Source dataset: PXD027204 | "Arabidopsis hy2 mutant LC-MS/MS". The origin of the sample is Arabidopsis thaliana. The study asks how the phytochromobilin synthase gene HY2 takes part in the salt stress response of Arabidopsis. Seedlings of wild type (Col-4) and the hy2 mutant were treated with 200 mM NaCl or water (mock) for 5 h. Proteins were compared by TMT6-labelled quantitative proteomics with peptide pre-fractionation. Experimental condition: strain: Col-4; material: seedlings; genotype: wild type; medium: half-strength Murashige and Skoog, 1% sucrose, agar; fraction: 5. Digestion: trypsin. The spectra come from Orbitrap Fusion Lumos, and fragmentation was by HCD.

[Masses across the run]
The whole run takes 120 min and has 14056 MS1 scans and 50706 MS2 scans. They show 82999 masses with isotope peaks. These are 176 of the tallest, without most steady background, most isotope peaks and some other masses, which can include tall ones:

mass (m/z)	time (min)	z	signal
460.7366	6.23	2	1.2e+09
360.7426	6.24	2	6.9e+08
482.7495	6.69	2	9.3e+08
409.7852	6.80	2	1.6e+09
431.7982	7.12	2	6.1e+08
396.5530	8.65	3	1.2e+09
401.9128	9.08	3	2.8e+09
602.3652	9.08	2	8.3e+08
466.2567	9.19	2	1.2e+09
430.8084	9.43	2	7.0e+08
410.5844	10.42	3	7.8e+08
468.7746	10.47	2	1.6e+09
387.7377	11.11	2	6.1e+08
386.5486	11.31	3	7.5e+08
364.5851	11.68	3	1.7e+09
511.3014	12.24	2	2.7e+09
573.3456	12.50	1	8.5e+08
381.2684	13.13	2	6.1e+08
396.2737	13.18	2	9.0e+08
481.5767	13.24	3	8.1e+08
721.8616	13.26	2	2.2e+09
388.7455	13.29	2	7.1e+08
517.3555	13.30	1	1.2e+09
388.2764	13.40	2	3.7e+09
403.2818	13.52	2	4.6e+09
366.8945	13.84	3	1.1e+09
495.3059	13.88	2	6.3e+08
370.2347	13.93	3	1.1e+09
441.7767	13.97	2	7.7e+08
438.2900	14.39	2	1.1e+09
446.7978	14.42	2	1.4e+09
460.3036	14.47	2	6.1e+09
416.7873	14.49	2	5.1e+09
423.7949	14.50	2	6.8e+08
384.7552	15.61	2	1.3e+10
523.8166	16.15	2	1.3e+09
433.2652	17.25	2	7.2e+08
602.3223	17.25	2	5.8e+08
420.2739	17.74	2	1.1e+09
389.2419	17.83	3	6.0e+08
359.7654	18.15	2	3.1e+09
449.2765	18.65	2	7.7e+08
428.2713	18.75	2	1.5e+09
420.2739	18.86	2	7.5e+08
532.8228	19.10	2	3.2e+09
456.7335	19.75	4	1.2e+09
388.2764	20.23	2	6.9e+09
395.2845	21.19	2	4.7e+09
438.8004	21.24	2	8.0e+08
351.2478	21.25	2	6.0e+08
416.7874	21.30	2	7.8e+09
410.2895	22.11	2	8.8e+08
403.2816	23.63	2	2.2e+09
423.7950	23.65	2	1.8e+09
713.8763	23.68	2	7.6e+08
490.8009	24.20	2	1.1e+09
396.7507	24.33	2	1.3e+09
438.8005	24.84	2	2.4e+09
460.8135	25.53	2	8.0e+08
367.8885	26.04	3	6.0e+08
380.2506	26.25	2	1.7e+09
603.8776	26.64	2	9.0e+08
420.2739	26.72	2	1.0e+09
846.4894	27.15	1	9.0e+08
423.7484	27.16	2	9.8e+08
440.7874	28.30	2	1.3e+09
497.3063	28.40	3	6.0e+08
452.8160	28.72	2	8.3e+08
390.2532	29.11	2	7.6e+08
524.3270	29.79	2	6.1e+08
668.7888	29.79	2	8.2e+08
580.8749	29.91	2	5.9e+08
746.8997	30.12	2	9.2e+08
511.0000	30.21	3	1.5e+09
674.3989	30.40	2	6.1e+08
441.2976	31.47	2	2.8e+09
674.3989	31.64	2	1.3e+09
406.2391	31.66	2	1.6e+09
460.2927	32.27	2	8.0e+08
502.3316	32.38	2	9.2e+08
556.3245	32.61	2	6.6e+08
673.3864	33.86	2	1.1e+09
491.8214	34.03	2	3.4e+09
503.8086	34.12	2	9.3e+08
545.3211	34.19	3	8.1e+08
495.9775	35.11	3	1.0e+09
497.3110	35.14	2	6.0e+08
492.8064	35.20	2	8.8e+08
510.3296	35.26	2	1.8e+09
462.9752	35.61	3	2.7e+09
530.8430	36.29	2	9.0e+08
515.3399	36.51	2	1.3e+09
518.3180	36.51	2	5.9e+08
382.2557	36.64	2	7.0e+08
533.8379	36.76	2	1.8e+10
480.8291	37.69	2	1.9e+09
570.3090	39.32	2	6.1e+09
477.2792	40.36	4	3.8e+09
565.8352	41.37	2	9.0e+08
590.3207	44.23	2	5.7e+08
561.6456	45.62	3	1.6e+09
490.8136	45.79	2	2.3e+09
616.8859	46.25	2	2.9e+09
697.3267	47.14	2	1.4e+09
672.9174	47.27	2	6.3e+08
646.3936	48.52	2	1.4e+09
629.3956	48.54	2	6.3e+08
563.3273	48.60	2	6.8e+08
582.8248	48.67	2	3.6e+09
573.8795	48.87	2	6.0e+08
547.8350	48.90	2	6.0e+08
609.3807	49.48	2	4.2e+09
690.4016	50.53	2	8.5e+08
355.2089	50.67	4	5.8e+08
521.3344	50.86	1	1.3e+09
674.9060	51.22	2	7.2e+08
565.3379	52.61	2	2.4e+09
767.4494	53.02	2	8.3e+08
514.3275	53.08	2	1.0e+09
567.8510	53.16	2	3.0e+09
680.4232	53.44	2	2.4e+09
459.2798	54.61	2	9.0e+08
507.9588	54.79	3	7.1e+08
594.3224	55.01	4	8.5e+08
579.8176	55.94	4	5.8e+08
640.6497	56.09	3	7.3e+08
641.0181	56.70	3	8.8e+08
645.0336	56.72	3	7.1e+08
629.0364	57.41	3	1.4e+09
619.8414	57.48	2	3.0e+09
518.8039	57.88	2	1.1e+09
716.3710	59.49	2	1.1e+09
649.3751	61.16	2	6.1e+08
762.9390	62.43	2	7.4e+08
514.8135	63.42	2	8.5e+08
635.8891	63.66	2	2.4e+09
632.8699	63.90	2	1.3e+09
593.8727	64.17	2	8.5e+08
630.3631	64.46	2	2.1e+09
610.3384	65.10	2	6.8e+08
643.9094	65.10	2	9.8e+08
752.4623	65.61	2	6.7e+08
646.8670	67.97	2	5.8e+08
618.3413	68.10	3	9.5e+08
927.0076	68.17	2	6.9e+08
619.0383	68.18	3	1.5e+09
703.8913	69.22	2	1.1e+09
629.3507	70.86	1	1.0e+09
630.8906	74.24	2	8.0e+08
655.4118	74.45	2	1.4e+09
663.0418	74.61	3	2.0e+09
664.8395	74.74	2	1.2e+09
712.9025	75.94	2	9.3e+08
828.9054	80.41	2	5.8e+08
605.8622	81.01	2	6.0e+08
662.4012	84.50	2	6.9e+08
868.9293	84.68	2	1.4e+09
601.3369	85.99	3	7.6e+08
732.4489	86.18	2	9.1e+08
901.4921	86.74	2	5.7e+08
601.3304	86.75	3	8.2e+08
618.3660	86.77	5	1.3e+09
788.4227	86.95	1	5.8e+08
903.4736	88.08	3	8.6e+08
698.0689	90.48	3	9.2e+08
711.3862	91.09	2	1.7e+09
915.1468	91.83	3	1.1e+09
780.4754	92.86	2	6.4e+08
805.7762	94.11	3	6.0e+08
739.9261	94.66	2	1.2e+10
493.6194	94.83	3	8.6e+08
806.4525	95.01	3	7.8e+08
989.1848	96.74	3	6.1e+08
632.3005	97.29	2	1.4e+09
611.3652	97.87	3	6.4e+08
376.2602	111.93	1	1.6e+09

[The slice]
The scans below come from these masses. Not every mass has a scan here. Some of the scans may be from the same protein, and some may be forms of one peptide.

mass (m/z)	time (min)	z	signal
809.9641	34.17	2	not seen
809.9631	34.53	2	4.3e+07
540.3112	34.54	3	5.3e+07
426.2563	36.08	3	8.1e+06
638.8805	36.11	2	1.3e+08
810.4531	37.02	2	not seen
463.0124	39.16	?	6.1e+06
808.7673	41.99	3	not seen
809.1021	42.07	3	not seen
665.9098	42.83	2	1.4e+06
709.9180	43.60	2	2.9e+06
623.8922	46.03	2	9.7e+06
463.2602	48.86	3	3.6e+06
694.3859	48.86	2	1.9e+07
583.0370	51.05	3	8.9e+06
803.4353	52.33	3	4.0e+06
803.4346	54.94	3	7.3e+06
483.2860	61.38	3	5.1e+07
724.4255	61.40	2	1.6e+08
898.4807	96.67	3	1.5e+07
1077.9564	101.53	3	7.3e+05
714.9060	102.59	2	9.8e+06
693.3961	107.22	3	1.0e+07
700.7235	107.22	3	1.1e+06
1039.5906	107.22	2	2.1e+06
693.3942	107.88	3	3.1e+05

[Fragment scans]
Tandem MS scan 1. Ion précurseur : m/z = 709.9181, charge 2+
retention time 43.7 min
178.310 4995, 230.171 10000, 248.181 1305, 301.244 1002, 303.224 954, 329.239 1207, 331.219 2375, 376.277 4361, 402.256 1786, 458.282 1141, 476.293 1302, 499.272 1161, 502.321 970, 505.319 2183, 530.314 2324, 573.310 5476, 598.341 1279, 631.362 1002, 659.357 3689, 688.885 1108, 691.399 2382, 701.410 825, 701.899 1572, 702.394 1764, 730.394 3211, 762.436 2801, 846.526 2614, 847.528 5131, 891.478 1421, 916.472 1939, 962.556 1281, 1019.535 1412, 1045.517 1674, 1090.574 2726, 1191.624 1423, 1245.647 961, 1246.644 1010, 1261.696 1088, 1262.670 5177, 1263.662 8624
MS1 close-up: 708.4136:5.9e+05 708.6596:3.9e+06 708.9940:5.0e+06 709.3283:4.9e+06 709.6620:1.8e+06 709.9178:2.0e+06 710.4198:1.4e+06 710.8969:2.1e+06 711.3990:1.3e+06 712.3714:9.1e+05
ID: (tmt)-VEDALNATK(tmt)
Probability correct: 98%
Not ruled out: n/a
What each peak is: 230.171 tag ion, 573.310 b3, 376.277 y1, 846.526 y6, 329.239 b1, 458.282 b2, 301.244 a1, 701.410 prec-NH3(2+)
Probably mixed in: (tmt)-TAQEAWEK(tmt), 2+, precursor 710.90. Ions: 402.256 b2, 505.319 y2, 530.314 b3, 659.357 b4, 691.399 y3, 730.394 b5, 762.436 y4, 891.478 y5, 916.472 b6, 1019.535 y6, 1045.517 b7, 1090.574 y7

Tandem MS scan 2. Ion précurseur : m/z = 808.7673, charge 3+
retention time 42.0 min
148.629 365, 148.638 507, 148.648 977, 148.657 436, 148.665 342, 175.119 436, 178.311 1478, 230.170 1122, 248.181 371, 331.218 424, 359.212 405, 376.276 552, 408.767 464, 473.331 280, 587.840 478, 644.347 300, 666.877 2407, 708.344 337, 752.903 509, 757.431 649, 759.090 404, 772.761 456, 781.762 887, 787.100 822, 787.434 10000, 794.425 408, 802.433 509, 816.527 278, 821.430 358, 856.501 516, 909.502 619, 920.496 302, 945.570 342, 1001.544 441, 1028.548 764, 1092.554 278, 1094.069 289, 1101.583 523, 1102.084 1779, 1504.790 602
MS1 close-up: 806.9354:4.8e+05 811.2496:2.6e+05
ID: (tmt)-EM(ox)TTIVGDGTTQEAVNK(tmt)R
Probability correct: 99%
Not ruled out: n/a
What each peak is: 787.434 prec-CH4SO(3+), 666.877 y10(2+), 230.170 tag ion, 1028.548 b8-CH4SO, 757.431 b5-CH4SO, 909.502 y15(2+), 1504.790 y12, 856.501 b6-CH4SO, 752.903 y12(2+), 802.433 y13(2+), 587.840 y8(2+), 408.767 y5(2+), 175.119 y1, 331.218 a1, 359.212 b1, 821.430 b5, 945.570 y6, 708.344 b4, 920.496 b6, 644.347 b4-CH4SO, 816.527 y5, 1092.554 b8

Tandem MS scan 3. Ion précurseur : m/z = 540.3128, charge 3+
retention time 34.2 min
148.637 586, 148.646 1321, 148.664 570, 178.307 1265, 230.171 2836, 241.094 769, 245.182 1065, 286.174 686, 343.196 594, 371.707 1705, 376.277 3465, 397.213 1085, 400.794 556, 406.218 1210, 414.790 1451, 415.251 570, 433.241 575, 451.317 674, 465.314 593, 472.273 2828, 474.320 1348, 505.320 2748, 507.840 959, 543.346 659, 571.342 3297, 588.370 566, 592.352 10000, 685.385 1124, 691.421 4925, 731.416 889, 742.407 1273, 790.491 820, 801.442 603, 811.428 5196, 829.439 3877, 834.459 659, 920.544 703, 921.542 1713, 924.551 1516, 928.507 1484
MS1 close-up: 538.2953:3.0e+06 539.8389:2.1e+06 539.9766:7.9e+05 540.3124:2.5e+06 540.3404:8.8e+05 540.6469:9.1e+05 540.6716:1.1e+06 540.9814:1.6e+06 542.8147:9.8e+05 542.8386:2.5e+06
ID: (tmt)-NAGVNGSVVSEK(tmt)
Probability correct: 99%
Not ruled out: n/a
What each peak is: 592.352 y3, 811.428 b7-H2O, 691.421 y4, 829.439 b7, 376.277 y1, 571.342 b4, 230.171 tag ion, 472.273 b3, 505.320 y2, 928.507 b8, 742.407 b6, 685.385 b5, 790.491 y5, 286.174 int SVV, 543.346 a4, 801.442 a7, 343.196 int GSVV, 415.251 b2

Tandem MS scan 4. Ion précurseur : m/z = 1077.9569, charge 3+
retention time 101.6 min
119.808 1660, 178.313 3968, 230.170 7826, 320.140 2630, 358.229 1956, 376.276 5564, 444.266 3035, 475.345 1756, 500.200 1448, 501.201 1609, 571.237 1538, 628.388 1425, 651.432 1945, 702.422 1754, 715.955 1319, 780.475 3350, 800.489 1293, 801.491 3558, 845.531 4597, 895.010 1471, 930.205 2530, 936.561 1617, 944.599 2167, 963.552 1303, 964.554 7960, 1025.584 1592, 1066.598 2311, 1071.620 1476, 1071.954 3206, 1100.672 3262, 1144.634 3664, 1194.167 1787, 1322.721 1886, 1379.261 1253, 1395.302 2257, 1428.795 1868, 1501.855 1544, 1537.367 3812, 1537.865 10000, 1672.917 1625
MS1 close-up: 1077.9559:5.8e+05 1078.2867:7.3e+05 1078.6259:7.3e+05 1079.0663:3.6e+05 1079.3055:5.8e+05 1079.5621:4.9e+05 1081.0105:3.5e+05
ID: (tmt)-VDAIK(tmt)DTLENDEEK(tmt)VGAEIVK(tmt)
Probability correct: 99%
Not ruled out: n/a
What each peak is: 230.170 tag ion, 376.276 y1, 845.531 y6, 1144.634 b14(2+), 780.475 y10(2+), 1100.672 b6, 1071.954 prec-H2O(3+), 444.266 b2, 930.205 y19(3+), 1066.598 y15(2+), 944.599 y7, 651.432 y8(2+), 1322.721 b18(2+), 1428.795 b20(2+), 1194.167 b15(2+), 475.345 y2, 1672.917 b11, 895.010 y12(2+), 628.388 b4, 715.955 y9(2+), 1379.261 b19(2+)

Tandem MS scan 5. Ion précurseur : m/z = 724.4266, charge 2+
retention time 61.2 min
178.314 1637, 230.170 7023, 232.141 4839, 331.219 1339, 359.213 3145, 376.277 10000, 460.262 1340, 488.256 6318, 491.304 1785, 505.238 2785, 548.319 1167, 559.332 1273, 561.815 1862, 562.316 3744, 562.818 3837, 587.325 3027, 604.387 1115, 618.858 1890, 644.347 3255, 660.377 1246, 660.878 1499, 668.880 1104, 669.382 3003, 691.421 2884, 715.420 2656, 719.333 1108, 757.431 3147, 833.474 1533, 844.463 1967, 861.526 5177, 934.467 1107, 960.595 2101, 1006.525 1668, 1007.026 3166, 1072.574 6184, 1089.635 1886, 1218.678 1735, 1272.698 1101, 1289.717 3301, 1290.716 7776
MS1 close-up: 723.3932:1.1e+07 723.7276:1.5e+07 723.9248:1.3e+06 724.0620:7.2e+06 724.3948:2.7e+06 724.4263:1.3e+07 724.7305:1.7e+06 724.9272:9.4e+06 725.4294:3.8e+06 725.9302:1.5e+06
ID: (tmt)-EEVGLSLDK(tmt)
Probability correct: 99%
Not ruled out: n/a
What each peak is: 376.277 y1, 230.170 tag ion, 488.256 b2, 1072.574 b8, 861.526 y6, 644.347 b4, 757.431 b5, 359.213 b1, 587.325 b3, 691.421 y4, 715.420 prec-H2O(2+), 960.595 y7, 844.463 b6, 1089.635 y8, 491.304 y2, 460.262 a2, 331.219 a1, 559.332 a3, 604.387 y3

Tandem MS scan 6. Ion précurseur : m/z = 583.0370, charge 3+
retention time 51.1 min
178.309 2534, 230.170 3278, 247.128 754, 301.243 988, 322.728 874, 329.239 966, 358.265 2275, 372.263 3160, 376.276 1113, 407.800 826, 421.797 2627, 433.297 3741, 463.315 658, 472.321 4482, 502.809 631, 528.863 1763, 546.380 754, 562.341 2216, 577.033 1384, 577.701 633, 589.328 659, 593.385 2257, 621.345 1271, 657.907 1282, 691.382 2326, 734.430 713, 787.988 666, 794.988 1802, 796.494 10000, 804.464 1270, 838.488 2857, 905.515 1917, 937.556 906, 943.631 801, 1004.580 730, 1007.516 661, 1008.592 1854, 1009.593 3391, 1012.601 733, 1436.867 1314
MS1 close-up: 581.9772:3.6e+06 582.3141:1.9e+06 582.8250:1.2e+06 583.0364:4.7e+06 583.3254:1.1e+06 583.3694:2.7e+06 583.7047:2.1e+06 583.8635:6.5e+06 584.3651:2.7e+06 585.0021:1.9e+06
ID: (tmt)-K(tmt)GVVTLEEGK(tmt)
Probability correct: 99%
Not ruled out: n/a
What each peak is: 472.321 b5(2+), 433.297 y2, 230.170 tag ion, 372.263 b3(2+), 421.797 b4(2+), 691.382 y4, 358.265 y1-H2O, 593.385 b7(2+), 562.341 y3, 905.515 y6, 528.863 b6(2+), 577.033 prec-H2O(3+), 657.907 b8(2+), 804.464 y5, 376.276 y1, 322.728 b2(2+), 943.631 b5, 1004.580 y7, 463.315 b5-H2O(2+)

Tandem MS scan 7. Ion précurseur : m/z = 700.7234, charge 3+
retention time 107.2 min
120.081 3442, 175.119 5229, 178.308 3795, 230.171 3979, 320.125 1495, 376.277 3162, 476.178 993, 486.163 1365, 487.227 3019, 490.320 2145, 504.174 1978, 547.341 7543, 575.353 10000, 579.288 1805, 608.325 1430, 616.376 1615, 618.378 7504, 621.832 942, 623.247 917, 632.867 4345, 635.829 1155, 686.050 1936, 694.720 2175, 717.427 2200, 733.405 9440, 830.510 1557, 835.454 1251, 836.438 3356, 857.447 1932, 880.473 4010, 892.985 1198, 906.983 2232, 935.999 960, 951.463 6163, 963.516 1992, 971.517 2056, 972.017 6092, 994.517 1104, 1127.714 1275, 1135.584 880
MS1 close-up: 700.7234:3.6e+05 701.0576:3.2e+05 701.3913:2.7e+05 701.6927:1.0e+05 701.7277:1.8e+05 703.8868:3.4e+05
ID: not identified

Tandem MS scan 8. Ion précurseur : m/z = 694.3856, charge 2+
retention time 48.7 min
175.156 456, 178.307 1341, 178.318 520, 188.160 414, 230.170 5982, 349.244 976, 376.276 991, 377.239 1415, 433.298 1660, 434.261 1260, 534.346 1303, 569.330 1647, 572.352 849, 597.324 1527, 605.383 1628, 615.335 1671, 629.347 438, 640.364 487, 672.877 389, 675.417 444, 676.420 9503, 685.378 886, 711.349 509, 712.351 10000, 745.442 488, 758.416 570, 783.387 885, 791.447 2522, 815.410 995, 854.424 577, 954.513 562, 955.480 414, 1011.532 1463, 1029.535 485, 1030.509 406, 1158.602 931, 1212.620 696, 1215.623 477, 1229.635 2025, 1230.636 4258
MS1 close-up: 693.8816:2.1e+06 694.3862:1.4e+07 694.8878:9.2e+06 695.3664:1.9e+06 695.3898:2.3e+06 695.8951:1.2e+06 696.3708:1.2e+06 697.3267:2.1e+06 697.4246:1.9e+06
ID: (tmt)-FGYN(deam)AATGK(tmt)
Probability correct: 99%
Not ruled out: n/a
What each peak is: 712.351 b4, 676.420 y5, 230.170 tag ion, 791.447 y6, 433.298 y2, 569.330 a3, 605.383 y4, 597.324 b3, 1011.532 y8, 377.239 b1, 534.346 y3, 434.261 b2, 376.276 y1, 349.244 a1, 685.378 prec-H2O(2+), 783.387 b5, 854.424 b6, 954.513 y7, 955.480 b7

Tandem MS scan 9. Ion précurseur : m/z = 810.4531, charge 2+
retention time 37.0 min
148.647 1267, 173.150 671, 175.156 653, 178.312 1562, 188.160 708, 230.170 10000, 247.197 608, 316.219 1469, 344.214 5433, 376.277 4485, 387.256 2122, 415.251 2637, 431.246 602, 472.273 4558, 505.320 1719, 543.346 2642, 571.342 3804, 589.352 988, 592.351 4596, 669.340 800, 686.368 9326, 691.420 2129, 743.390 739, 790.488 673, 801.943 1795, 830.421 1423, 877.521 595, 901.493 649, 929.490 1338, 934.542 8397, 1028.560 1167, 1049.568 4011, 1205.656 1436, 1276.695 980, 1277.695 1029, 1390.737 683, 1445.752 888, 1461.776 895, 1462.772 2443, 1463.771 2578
Relative to scan 3, this peptide measures about 0.98 Da heavier. Recurring here: scan 3's b2, b3, b4, y1, y2, y3, y4 and y5. Moved by the same mass: scan 3's b5 to 686.368, b6 to 743.390, b7 to 830.421, b8 to 929.490.
ID: (tmt)-NAGVN(deam)GSVVSEK(tmt)
Probability correct: 99%
Not ruled out: n/a
What each peak is: 230.170 tag ion, 686.368 b5, 934.542 y7, 344.214 b1, 592.351 y3, 472.273 b3, 376.277 y1, 1049.568 y8, 571.342 b4, 543.346 a4, 415.251 b2, 691.420 y4, 387.256 a2, 801.943 prec-NH3(2+), 505.320 y2, 316.219 a1, 1205.656 y10, 830.421 b7, 929.490 b8, 1028.560 b9, 1277.695 y11 M+1, 1276.695 y11, 669.340 b5-NH3, 743.390 b6, 790.488 y5, 901.493 a8, 877.521 y6

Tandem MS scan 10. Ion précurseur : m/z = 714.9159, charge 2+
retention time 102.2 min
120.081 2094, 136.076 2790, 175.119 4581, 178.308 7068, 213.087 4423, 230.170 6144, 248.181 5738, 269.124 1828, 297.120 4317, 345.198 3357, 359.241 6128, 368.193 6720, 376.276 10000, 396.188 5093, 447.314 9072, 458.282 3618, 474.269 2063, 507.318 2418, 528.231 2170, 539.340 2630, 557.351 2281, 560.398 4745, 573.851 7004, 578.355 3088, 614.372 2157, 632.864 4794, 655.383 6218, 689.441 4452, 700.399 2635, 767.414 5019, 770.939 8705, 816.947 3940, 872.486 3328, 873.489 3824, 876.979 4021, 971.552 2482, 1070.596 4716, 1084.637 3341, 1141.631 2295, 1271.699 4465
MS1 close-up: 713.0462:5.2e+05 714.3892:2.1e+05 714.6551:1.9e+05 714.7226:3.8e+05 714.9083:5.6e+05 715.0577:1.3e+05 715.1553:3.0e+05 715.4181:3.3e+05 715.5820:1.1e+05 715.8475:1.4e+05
ID: (tmt)-DLVGVLEDAIR
Probability correct: 99%
Not ruled out: n/a
What each peak is: 230.170 tag ion, 359.241 y3, 1070.596 b8, 175.119 y1, 458.282 b2, 345.198 b1, 1084.637 y10, 872.486 y8, 539.340 b3-H2O, 971.552 y9, 1141.631 b9, 557.351 b3, 614.372 b4, 474.269 y4

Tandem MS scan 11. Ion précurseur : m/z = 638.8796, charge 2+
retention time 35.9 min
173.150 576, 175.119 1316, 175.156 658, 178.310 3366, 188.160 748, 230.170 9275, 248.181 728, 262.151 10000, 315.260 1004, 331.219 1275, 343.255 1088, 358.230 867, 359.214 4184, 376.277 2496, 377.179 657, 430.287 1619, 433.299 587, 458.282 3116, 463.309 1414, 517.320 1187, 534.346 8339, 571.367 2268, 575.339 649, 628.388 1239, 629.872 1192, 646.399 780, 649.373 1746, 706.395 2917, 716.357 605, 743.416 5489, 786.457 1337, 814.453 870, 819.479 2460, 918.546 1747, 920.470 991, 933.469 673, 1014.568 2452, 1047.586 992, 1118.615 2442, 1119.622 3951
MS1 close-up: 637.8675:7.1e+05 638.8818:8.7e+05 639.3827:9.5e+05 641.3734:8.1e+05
ID: (tmt)-EVLGN(deam)ASK(tmt)
Probability correct: 99%
Not ruled out: n/a
What each peak is: 230.170 tag ion, 534.346 y3, 743.416 b5, 359.214 b1, 458.282 b2, 706.395 y5, 376.277 y1, 819.479 y6, 571.367 b3, 918.546 y7, 649.373 y4, 430.287 a2, 463.309 y2, 786.457 a6, 331.219 a1, 628.388 b4, 629.872 prec-H2O(2+), 517.320 y3-NH3, 814.453 b6

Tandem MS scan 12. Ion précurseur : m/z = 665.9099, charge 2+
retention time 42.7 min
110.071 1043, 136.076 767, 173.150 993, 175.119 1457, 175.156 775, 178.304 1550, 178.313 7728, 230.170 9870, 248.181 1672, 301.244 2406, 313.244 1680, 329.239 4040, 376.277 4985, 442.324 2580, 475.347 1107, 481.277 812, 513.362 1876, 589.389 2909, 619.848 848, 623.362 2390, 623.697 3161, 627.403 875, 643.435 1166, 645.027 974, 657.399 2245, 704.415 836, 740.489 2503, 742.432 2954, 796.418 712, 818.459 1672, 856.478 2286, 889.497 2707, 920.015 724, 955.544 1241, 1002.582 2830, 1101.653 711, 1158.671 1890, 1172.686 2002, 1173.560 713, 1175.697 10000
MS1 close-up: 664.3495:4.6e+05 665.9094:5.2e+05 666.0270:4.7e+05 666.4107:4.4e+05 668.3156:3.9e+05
ID: (tmt)-VLANDNVK(tmt)
Probability correct: 99%
Not ruled out: n/a
What each peak is: 230.170 tag ion, 376.277 y1, 329.239 b1, 742.432 b5, 589.389 y3, 1002.582 y7, 889.497 y6, 442.324 b2, 301.244 a1, 856.478 b6, 657.399 prec-NH3(2+), 513.362 b3, 818.459 y5, 955.544 b7, 475.347 y2, 627.403 b4, 704.415 y4

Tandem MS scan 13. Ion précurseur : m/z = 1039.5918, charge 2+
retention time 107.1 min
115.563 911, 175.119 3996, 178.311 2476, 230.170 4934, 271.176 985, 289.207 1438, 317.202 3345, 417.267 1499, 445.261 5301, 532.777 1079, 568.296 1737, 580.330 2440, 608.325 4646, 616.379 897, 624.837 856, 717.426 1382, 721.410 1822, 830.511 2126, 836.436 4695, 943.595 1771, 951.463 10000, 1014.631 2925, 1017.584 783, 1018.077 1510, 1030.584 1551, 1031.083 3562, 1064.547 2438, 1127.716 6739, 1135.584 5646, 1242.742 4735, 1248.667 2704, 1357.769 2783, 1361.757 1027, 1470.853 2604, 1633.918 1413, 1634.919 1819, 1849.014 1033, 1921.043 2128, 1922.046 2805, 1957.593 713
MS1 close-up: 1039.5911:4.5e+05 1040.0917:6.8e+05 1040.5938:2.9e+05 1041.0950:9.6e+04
ID: (tmt)-SQYLDDIAILTGATVIR
Probability correct: 99%
Not ruled out: n/a
What each peak is: 951.463 b6, 1127.716 y11, 1135.584 b8, 445.261 b2, 230.170 tag ion, 1242.742 y12, 836.436 b5, 608.325 b3, 175.119 y1, 1031.083 prec-NH3(2+), 317.202 b1, 1014.631 y10, 1357.769 y13, 1248.667 b9, 1470.853 y14, 580.330 a3, 1064.547 b7, 830.511 y8, 721.410 b4, 1634.919 y15 M+1, 943.595 y9, 1030.584 prec-H2O(2+), 417.267 a2, 289.207 a1, 1633.918 y15, 717.426 y7, 1361.757 b10, 271.176 y2-NH3, 616.379 y6

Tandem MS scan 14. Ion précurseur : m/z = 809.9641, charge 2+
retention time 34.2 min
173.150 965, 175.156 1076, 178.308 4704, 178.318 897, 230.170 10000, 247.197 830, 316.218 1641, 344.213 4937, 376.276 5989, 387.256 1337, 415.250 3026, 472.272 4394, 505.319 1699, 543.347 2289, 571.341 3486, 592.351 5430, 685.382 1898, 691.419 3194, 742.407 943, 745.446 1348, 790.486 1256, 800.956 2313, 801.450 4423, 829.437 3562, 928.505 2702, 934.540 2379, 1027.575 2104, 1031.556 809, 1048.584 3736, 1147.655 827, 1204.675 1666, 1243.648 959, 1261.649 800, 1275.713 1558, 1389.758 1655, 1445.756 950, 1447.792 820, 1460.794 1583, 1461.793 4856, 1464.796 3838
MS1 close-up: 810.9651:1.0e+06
Same neutral mass as scan 3, at another charge and at about the same time. Shared peaks include scan 3's b6, b7, b8, y1, y2, y3, y4 and y5.
ID: (tmt)-NAGVNGSVVSEK(tmt)
Probability correct: 99%
Not ruled out: n/a
What each peak is: 230.170 tag ion, 376.276 y1, 592.351 y3, 344.213 b1, 801.450 prec-NH3(2+), 472.272 b3, 1048.584 y8, 829.437 b7, 571.341 b4, 691.419 y4, 415.250 b2, 928.505 b8, 934.540 y7, 800.956 prec-H2O(2+), 543.347 a4, 1027.575 b9, 685.382 b5, 505.319 y2, 1204.675 y10, 316.218 a1, 1275.713 y11, 387.256 a2, 790.486 y5, 1243.648 b11, 742.407 b6, 1147.655 y9, 1031.556 y8-NH3

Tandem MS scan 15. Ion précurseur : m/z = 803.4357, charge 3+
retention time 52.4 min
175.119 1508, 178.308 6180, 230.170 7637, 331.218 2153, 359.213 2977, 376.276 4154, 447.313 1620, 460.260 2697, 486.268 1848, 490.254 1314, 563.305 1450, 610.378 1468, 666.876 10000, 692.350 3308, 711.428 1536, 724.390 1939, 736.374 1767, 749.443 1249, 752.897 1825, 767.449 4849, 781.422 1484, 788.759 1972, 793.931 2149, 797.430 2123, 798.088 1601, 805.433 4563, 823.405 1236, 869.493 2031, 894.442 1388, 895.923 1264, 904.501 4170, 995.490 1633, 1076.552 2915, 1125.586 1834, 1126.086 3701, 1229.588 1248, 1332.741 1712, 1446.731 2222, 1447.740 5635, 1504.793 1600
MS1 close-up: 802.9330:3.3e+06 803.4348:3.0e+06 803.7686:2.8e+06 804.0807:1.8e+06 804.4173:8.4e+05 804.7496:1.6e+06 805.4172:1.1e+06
Compared with scan 2, the neutral mass is about 15.99 Da lighter. Shared peaks include scan 2's b1, y1, y10(2+), y12 and y12(2+). Shifted by that mass: scan 2's b4 to 692.350, b5 to 805.433, b6 to 904.501, b8 to 1076.552.
ID: (tmt)-EMTTIVGDGTTQEAVNK(tmt)R
Probability correct: 90%
Not ruled out: n/a
What each peak is: 666.876 y10(2+), 230.170 tag ion, 805.433 b5, 904.501 b6, 692.350 b4, 359.213 b1, 1076.552 b8, 331.218 a1, 797.430 prec-H2O(3+), 724.390 y11(2+), 752.897 y12(2+), 1332.741 y10, 1504.793 y12, 175.119 y1, 563.305 a3, 490.254 b2
Probably mixed in: (tmt)-TEFESATYAK(tmt), 2+, precursor 802.94. Ions: 376.276 y1, 447.313 y2, 460.260 b2, 610.378 y3, 711.428 y4, 736.374 b4, 823.405 b5, 869.493 y6, 894.442 b6, 995.490 b7, 1229.588 b9

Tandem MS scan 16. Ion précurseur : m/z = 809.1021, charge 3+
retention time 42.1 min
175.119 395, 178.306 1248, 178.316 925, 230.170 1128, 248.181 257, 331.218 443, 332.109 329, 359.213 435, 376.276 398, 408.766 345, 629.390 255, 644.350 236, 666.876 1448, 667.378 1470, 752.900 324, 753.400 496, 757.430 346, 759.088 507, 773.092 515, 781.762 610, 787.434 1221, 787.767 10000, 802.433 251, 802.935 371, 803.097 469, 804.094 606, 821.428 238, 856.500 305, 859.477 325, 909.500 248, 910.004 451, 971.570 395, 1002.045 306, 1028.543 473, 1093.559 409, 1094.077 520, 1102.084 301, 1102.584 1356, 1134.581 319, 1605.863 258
ID: (tmt)-EM(ox)TTIVGDGTTQEAVNK(tmt)R isolated at M+1
Probability correct: 90%
Not ruled out: n/a
What each peak is: 787.767 prec-CH4SO(3+) M+1, 667.378 y10(2+) M+1, 666.876 y10(2+), 787.434 prec-CH4SO(3+), 230.170 tag ion, 753.400 y12(2+) M+1, 1028.543 b8-CH4SO, 803.097 prec-NH3(3+), 910.004 y15(2+) M+1, 331.218 a1, 359.213 b1, 175.119 y1, 802.935 y13(2+) M+1, 757.430 b5-CH4SO, 408.766 y5(2+), 752.900 y12(2+), 856.500 b6-CH4SO, 629.390 y3-NH3, 802.433 y13(2+), 909.500 y15(2+), 821.428 b5, 644.350 b4-CH4SO

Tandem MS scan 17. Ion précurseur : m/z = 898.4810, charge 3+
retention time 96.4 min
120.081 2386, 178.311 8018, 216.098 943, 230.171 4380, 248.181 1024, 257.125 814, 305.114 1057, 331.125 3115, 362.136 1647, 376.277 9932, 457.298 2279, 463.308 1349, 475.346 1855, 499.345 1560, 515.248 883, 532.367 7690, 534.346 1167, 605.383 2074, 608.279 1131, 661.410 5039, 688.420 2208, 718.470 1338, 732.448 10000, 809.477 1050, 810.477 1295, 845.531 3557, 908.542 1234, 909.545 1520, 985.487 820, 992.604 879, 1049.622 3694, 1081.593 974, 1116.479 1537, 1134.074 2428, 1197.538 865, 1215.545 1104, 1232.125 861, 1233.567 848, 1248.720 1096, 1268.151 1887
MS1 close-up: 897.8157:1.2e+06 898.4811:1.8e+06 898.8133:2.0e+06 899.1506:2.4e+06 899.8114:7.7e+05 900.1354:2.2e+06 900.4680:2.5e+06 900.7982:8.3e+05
ID: TNDLAGDGTTTSVVLAQGFIAEGVK(tmt)
Probability correct: 99%
Not ruled out: n/a
What each peak is: 732.448 y5, 376.277 y1, 532.367 y3, 661.410 y4, 230.171 tag ion, 1049.622 y8, 845.531 y6, 331.125 b3, 120.081 imm(F), 475.346 y2, 1116.479 b12-H2O, 1215.545 b13-H2O, 1248.720 y10, 1081.593 y20-NH3(2+), 216.098 b2, 515.248 b5, 992.604 y7, 1233.567 b13, 257.125 int AQG

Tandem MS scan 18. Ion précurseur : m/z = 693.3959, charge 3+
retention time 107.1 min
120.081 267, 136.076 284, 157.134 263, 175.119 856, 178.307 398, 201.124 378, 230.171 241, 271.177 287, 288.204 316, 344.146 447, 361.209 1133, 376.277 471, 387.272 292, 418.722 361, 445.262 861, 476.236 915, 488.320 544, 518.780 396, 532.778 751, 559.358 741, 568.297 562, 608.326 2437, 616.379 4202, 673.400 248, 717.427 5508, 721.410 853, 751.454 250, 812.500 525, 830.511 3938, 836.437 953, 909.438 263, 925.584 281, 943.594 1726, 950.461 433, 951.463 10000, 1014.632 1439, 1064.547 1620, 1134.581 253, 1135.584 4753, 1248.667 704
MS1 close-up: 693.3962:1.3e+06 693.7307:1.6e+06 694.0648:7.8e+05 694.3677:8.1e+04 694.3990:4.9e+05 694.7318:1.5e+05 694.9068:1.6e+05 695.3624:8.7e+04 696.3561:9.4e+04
The same neutral mass as scan 13, at another charge and at about the same time. Shared peaks include scan 13's b8, b9, y1, y6, y7, y8, y9 and y10.
ID: (tmt)-SQYLDDIAILTGATVIR
Probability correct: 99%
Not ruled out: n/a
What each peak is: 951.463 b6, 717.427 y7, 1135.584 b8, 616.379 y6, 830.511 y8, 608.326 b3, 943.594 y9, 1064.547 b7, 1014.632 y10, 836.437 b5, 445.262 b2, 175.119 y1, 721.410 b4, 559.358 y5, 1248.667 b9, 488.320 y4, 812.500 y8-H2O, 344.146 int LDD, 201.124 int TV, 288.204 y2, 387.272 y3, 271.177 y2-NH3, 136.076 imm(Y), 925.584 y9-H2O, 230.171 tag ion

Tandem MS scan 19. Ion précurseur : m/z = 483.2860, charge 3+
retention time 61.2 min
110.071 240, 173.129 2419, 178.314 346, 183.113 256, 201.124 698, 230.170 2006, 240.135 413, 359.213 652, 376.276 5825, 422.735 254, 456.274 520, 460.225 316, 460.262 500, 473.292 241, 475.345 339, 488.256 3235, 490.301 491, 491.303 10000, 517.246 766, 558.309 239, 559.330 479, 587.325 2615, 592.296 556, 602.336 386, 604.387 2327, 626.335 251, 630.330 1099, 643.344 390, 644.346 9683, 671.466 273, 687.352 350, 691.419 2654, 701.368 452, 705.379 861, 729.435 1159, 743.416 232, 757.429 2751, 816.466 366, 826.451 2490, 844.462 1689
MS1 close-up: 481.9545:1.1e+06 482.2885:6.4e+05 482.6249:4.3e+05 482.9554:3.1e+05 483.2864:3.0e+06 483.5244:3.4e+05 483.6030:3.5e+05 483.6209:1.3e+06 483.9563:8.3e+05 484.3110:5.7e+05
Same neutral mass as scan 5, at another charge and at about the same time. Shared peaks include scan 5's b3, b4, b5, b6, y1, y2, y3 and y4.
ID: (tmt)-EEVGLSLDK(tmt)
Probability correct: 99%
Not ruled out: n/a
What each peak is: 491.303 y2, 644.346 b4, 376.276 y1, 488.256 b2, 757.429 b5, 691.419 y4, 587.325 b3, 826.451 b6-H2O, 173.129 int LS-CO, 604.387 y3, 230.170 tag ion, 844.462 b6, 729.435 a5, 201.124 int LS, 359.213 b1, 460.262 a2, 559.330 a3, 816.466 a6, 183.113 int LS-H2O, 626.335 b4-H2O, 473.292 y2-H2O

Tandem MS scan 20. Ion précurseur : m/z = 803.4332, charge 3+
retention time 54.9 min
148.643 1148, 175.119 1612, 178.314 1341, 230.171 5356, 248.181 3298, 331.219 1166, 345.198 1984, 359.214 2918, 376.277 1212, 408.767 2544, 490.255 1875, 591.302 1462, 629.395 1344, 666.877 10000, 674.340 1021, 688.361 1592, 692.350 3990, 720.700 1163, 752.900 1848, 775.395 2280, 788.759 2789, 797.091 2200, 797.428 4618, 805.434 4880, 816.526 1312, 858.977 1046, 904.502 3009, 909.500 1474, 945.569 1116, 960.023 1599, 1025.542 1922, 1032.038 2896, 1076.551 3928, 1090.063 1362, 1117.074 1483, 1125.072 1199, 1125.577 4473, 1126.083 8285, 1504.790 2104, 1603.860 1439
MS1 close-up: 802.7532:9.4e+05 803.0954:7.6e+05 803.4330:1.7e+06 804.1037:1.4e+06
Same precursor as scan 15, but 2 min later. The peaks in common include scan 15's b4, b5, b6, b8, y1, y10(2+), y12 and y12(2+).
ID: (tmt)-EMTTIVGDGTTQEAVNK(tmt)R
Probability correct: 99%
Not ruled out: n/a
What each peak is: 666.877 y10(2+), 230.171 tag ion, 805.434 b5, 797.428 prec-H2O(3+), 692.350 b4, 1076.551 b8, 904.502 b6, 359.214 b1, 408.767 y5(2+), 1504.790 y12, 1025.542 y17(2+), 490.255 b2, 752.900 y12(2+), 175.119 y1, 960.023 y16(2+), 909.500 y15(2+), 591.302 b3, 1603.860 y13, 629.395 y3-NH3, 816.526 y5, 331.219 a1, 945.569 y6, 858.977 y14(2+), 674.340 b4-H2O

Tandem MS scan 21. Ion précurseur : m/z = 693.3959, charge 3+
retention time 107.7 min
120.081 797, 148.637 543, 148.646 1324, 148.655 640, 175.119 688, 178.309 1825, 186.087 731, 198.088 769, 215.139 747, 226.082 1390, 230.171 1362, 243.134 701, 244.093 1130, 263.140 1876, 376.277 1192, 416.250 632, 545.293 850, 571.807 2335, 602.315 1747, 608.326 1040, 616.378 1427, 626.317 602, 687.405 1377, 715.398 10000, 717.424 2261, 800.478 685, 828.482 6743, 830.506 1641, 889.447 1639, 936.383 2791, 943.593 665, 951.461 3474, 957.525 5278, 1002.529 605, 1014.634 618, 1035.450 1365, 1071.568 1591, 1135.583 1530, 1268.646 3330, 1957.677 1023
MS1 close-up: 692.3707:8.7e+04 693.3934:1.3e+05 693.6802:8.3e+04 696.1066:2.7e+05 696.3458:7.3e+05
Same precursor as scan 18. Shared peaks include scan 18's b6, b8, y1, y6, y7, y8, y9 and y10.
ID: (tmt)-SQYLDDIAILTGATVIR
Probability correct: 99%
Not ruled out: n/a
What each peak is: 951.461 b6, 717.424 y7, 830.506 y8, 1135.583 b8, 616.378 y6, 230.171 tag ion, 608.326 b3, 175.119 y1, 943.593 y9, 1014.634 y10

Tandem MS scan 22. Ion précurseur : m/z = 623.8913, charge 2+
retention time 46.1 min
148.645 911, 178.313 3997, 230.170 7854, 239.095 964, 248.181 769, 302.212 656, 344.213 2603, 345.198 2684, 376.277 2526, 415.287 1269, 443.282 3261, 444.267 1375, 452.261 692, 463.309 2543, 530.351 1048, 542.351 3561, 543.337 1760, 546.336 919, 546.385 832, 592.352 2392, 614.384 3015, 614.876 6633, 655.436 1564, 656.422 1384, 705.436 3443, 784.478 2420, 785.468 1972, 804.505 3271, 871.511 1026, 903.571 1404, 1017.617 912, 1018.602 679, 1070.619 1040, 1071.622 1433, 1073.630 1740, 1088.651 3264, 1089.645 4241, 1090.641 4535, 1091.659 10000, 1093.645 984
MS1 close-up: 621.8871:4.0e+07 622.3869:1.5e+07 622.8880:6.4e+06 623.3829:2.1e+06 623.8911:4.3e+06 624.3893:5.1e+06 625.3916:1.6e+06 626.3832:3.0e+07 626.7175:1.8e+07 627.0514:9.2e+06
ID: (tmt)-NVVLESK(tmt)
Probability correct: 99%
Not ruled out: n/a
What each peak is: 230.170 tag ion, 542.351 b3, 705.436 y4, 804.505 y5, 443.282 b2, 344.213 b1, 463.309 y2, 376.277 y1, 784.478 b5, 592.352 y3, 655.436 b4, 903.571 y6, 415.287 a2, 871.511 b6

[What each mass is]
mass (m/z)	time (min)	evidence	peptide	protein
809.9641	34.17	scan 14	(tmt)-NAGVNGSVVSEK(tmt)	CPN60B2 (or a close relative)
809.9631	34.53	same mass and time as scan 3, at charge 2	(tmt)-NAGVNGSVVSEK(tmt)	CPN60B2 (or a close relative)
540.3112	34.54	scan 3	(tmt)-NAGVNGSVVSEK(tmt)	CPN60B2 (or a close relative)
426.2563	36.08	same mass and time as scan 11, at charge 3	(tmt)-EVLGN(deam)ASK(tmt)	CPN60B2 (or a close relative)
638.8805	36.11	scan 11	(tmt)-EVLGN(deam)ASK(tmt)	CPN60B2 (or a close relative)
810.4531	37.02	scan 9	(tmt)-NAGVN(deam)GSVVSEK(tmt)	CPN60B2 (or a close relative)
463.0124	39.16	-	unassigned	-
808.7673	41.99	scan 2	(tmt)-EM(ox)TTIVGDGTTQEAVNK(tmt)R	CPN60B2
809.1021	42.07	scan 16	(tmt)-EM(ox)TTIVGDGTTQEAVNK(tmt)R isolated at M+1	CPN60B2
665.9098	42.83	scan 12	(tmt)-VLANDNVK(tmt)	CPN60B2
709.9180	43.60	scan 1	(tmt)-VEDALNATK(tmt)	CPN60B2 (or a close relative)
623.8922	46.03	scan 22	(tmt)-NVVLESK(tmt)	CPN60B2 (or a close relative)
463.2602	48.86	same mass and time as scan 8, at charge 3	(tmt)-FGYN(deam)AATGK(tmt)	CPN60B2 (or a close relative)
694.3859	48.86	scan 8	(tmt)-FGYN(deam)AATGK(tmt)	CPN60B2 (or a close relative)
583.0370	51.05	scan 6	(tmt)-K(tmt)GVVTLEEGK(tmt)	CPN60B2 (or a close relative)
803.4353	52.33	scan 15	(tmt)-EMTTIVGDGTTQEAVNK(tmt)R	CPN60B2
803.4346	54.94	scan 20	(tmt)-EMTTIVGDGTTQEAVNK(tmt)R	CPN60B2
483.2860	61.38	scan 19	(tmt)-EEVGLSLDK(tmt)	CPN60B2 (or a close relative)
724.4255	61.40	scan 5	(tmt)-EEVGLSLDK(tmt)	CPN60B2 (or a close relative)
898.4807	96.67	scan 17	TNDLAGDGTTTSVVLAQGFIAEGVK(tmt)	CPN60B2 (or a close relative)
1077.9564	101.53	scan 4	(tmt)-VDAIK(tmt)DTLENDEEK(tmt)VGAEIVK(tmt)	CPN60B2
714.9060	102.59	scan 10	(tmt)-DLVGVLEDAIR	CPN60B2 (or a close relative)
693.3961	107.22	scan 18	(tmt)-SQYLDDIAILTGATVIR	CPN60B2 (or a close relative)
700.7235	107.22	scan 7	unassigned	-
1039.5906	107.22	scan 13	(tmt)-SQYLDDIAILTGATVIR	CPN60B2 (or a close relative)
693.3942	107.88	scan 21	(tmt)-SQYLDDIAILTGATVIR	CPN60B2 (or a close relative)

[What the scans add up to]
- Scans 1, 2, 3, 4, 5, 6, 8, 9, 10, 11, 12, 13, 14, 15, 16, 17, 18, 19, 20, 21 and 22: 13 peptides of Chaperonin 60 subunit beta 2, chloroplastic (CPN60B2, Q9LJE4). These scans cover residues 88-94, 132-156, 222-231, 282-292, 336-361, 365-372, 378-395, 446-454, 476-496 and 509-537 of its 596 residues. 10 of the peptides could also come from a close relative.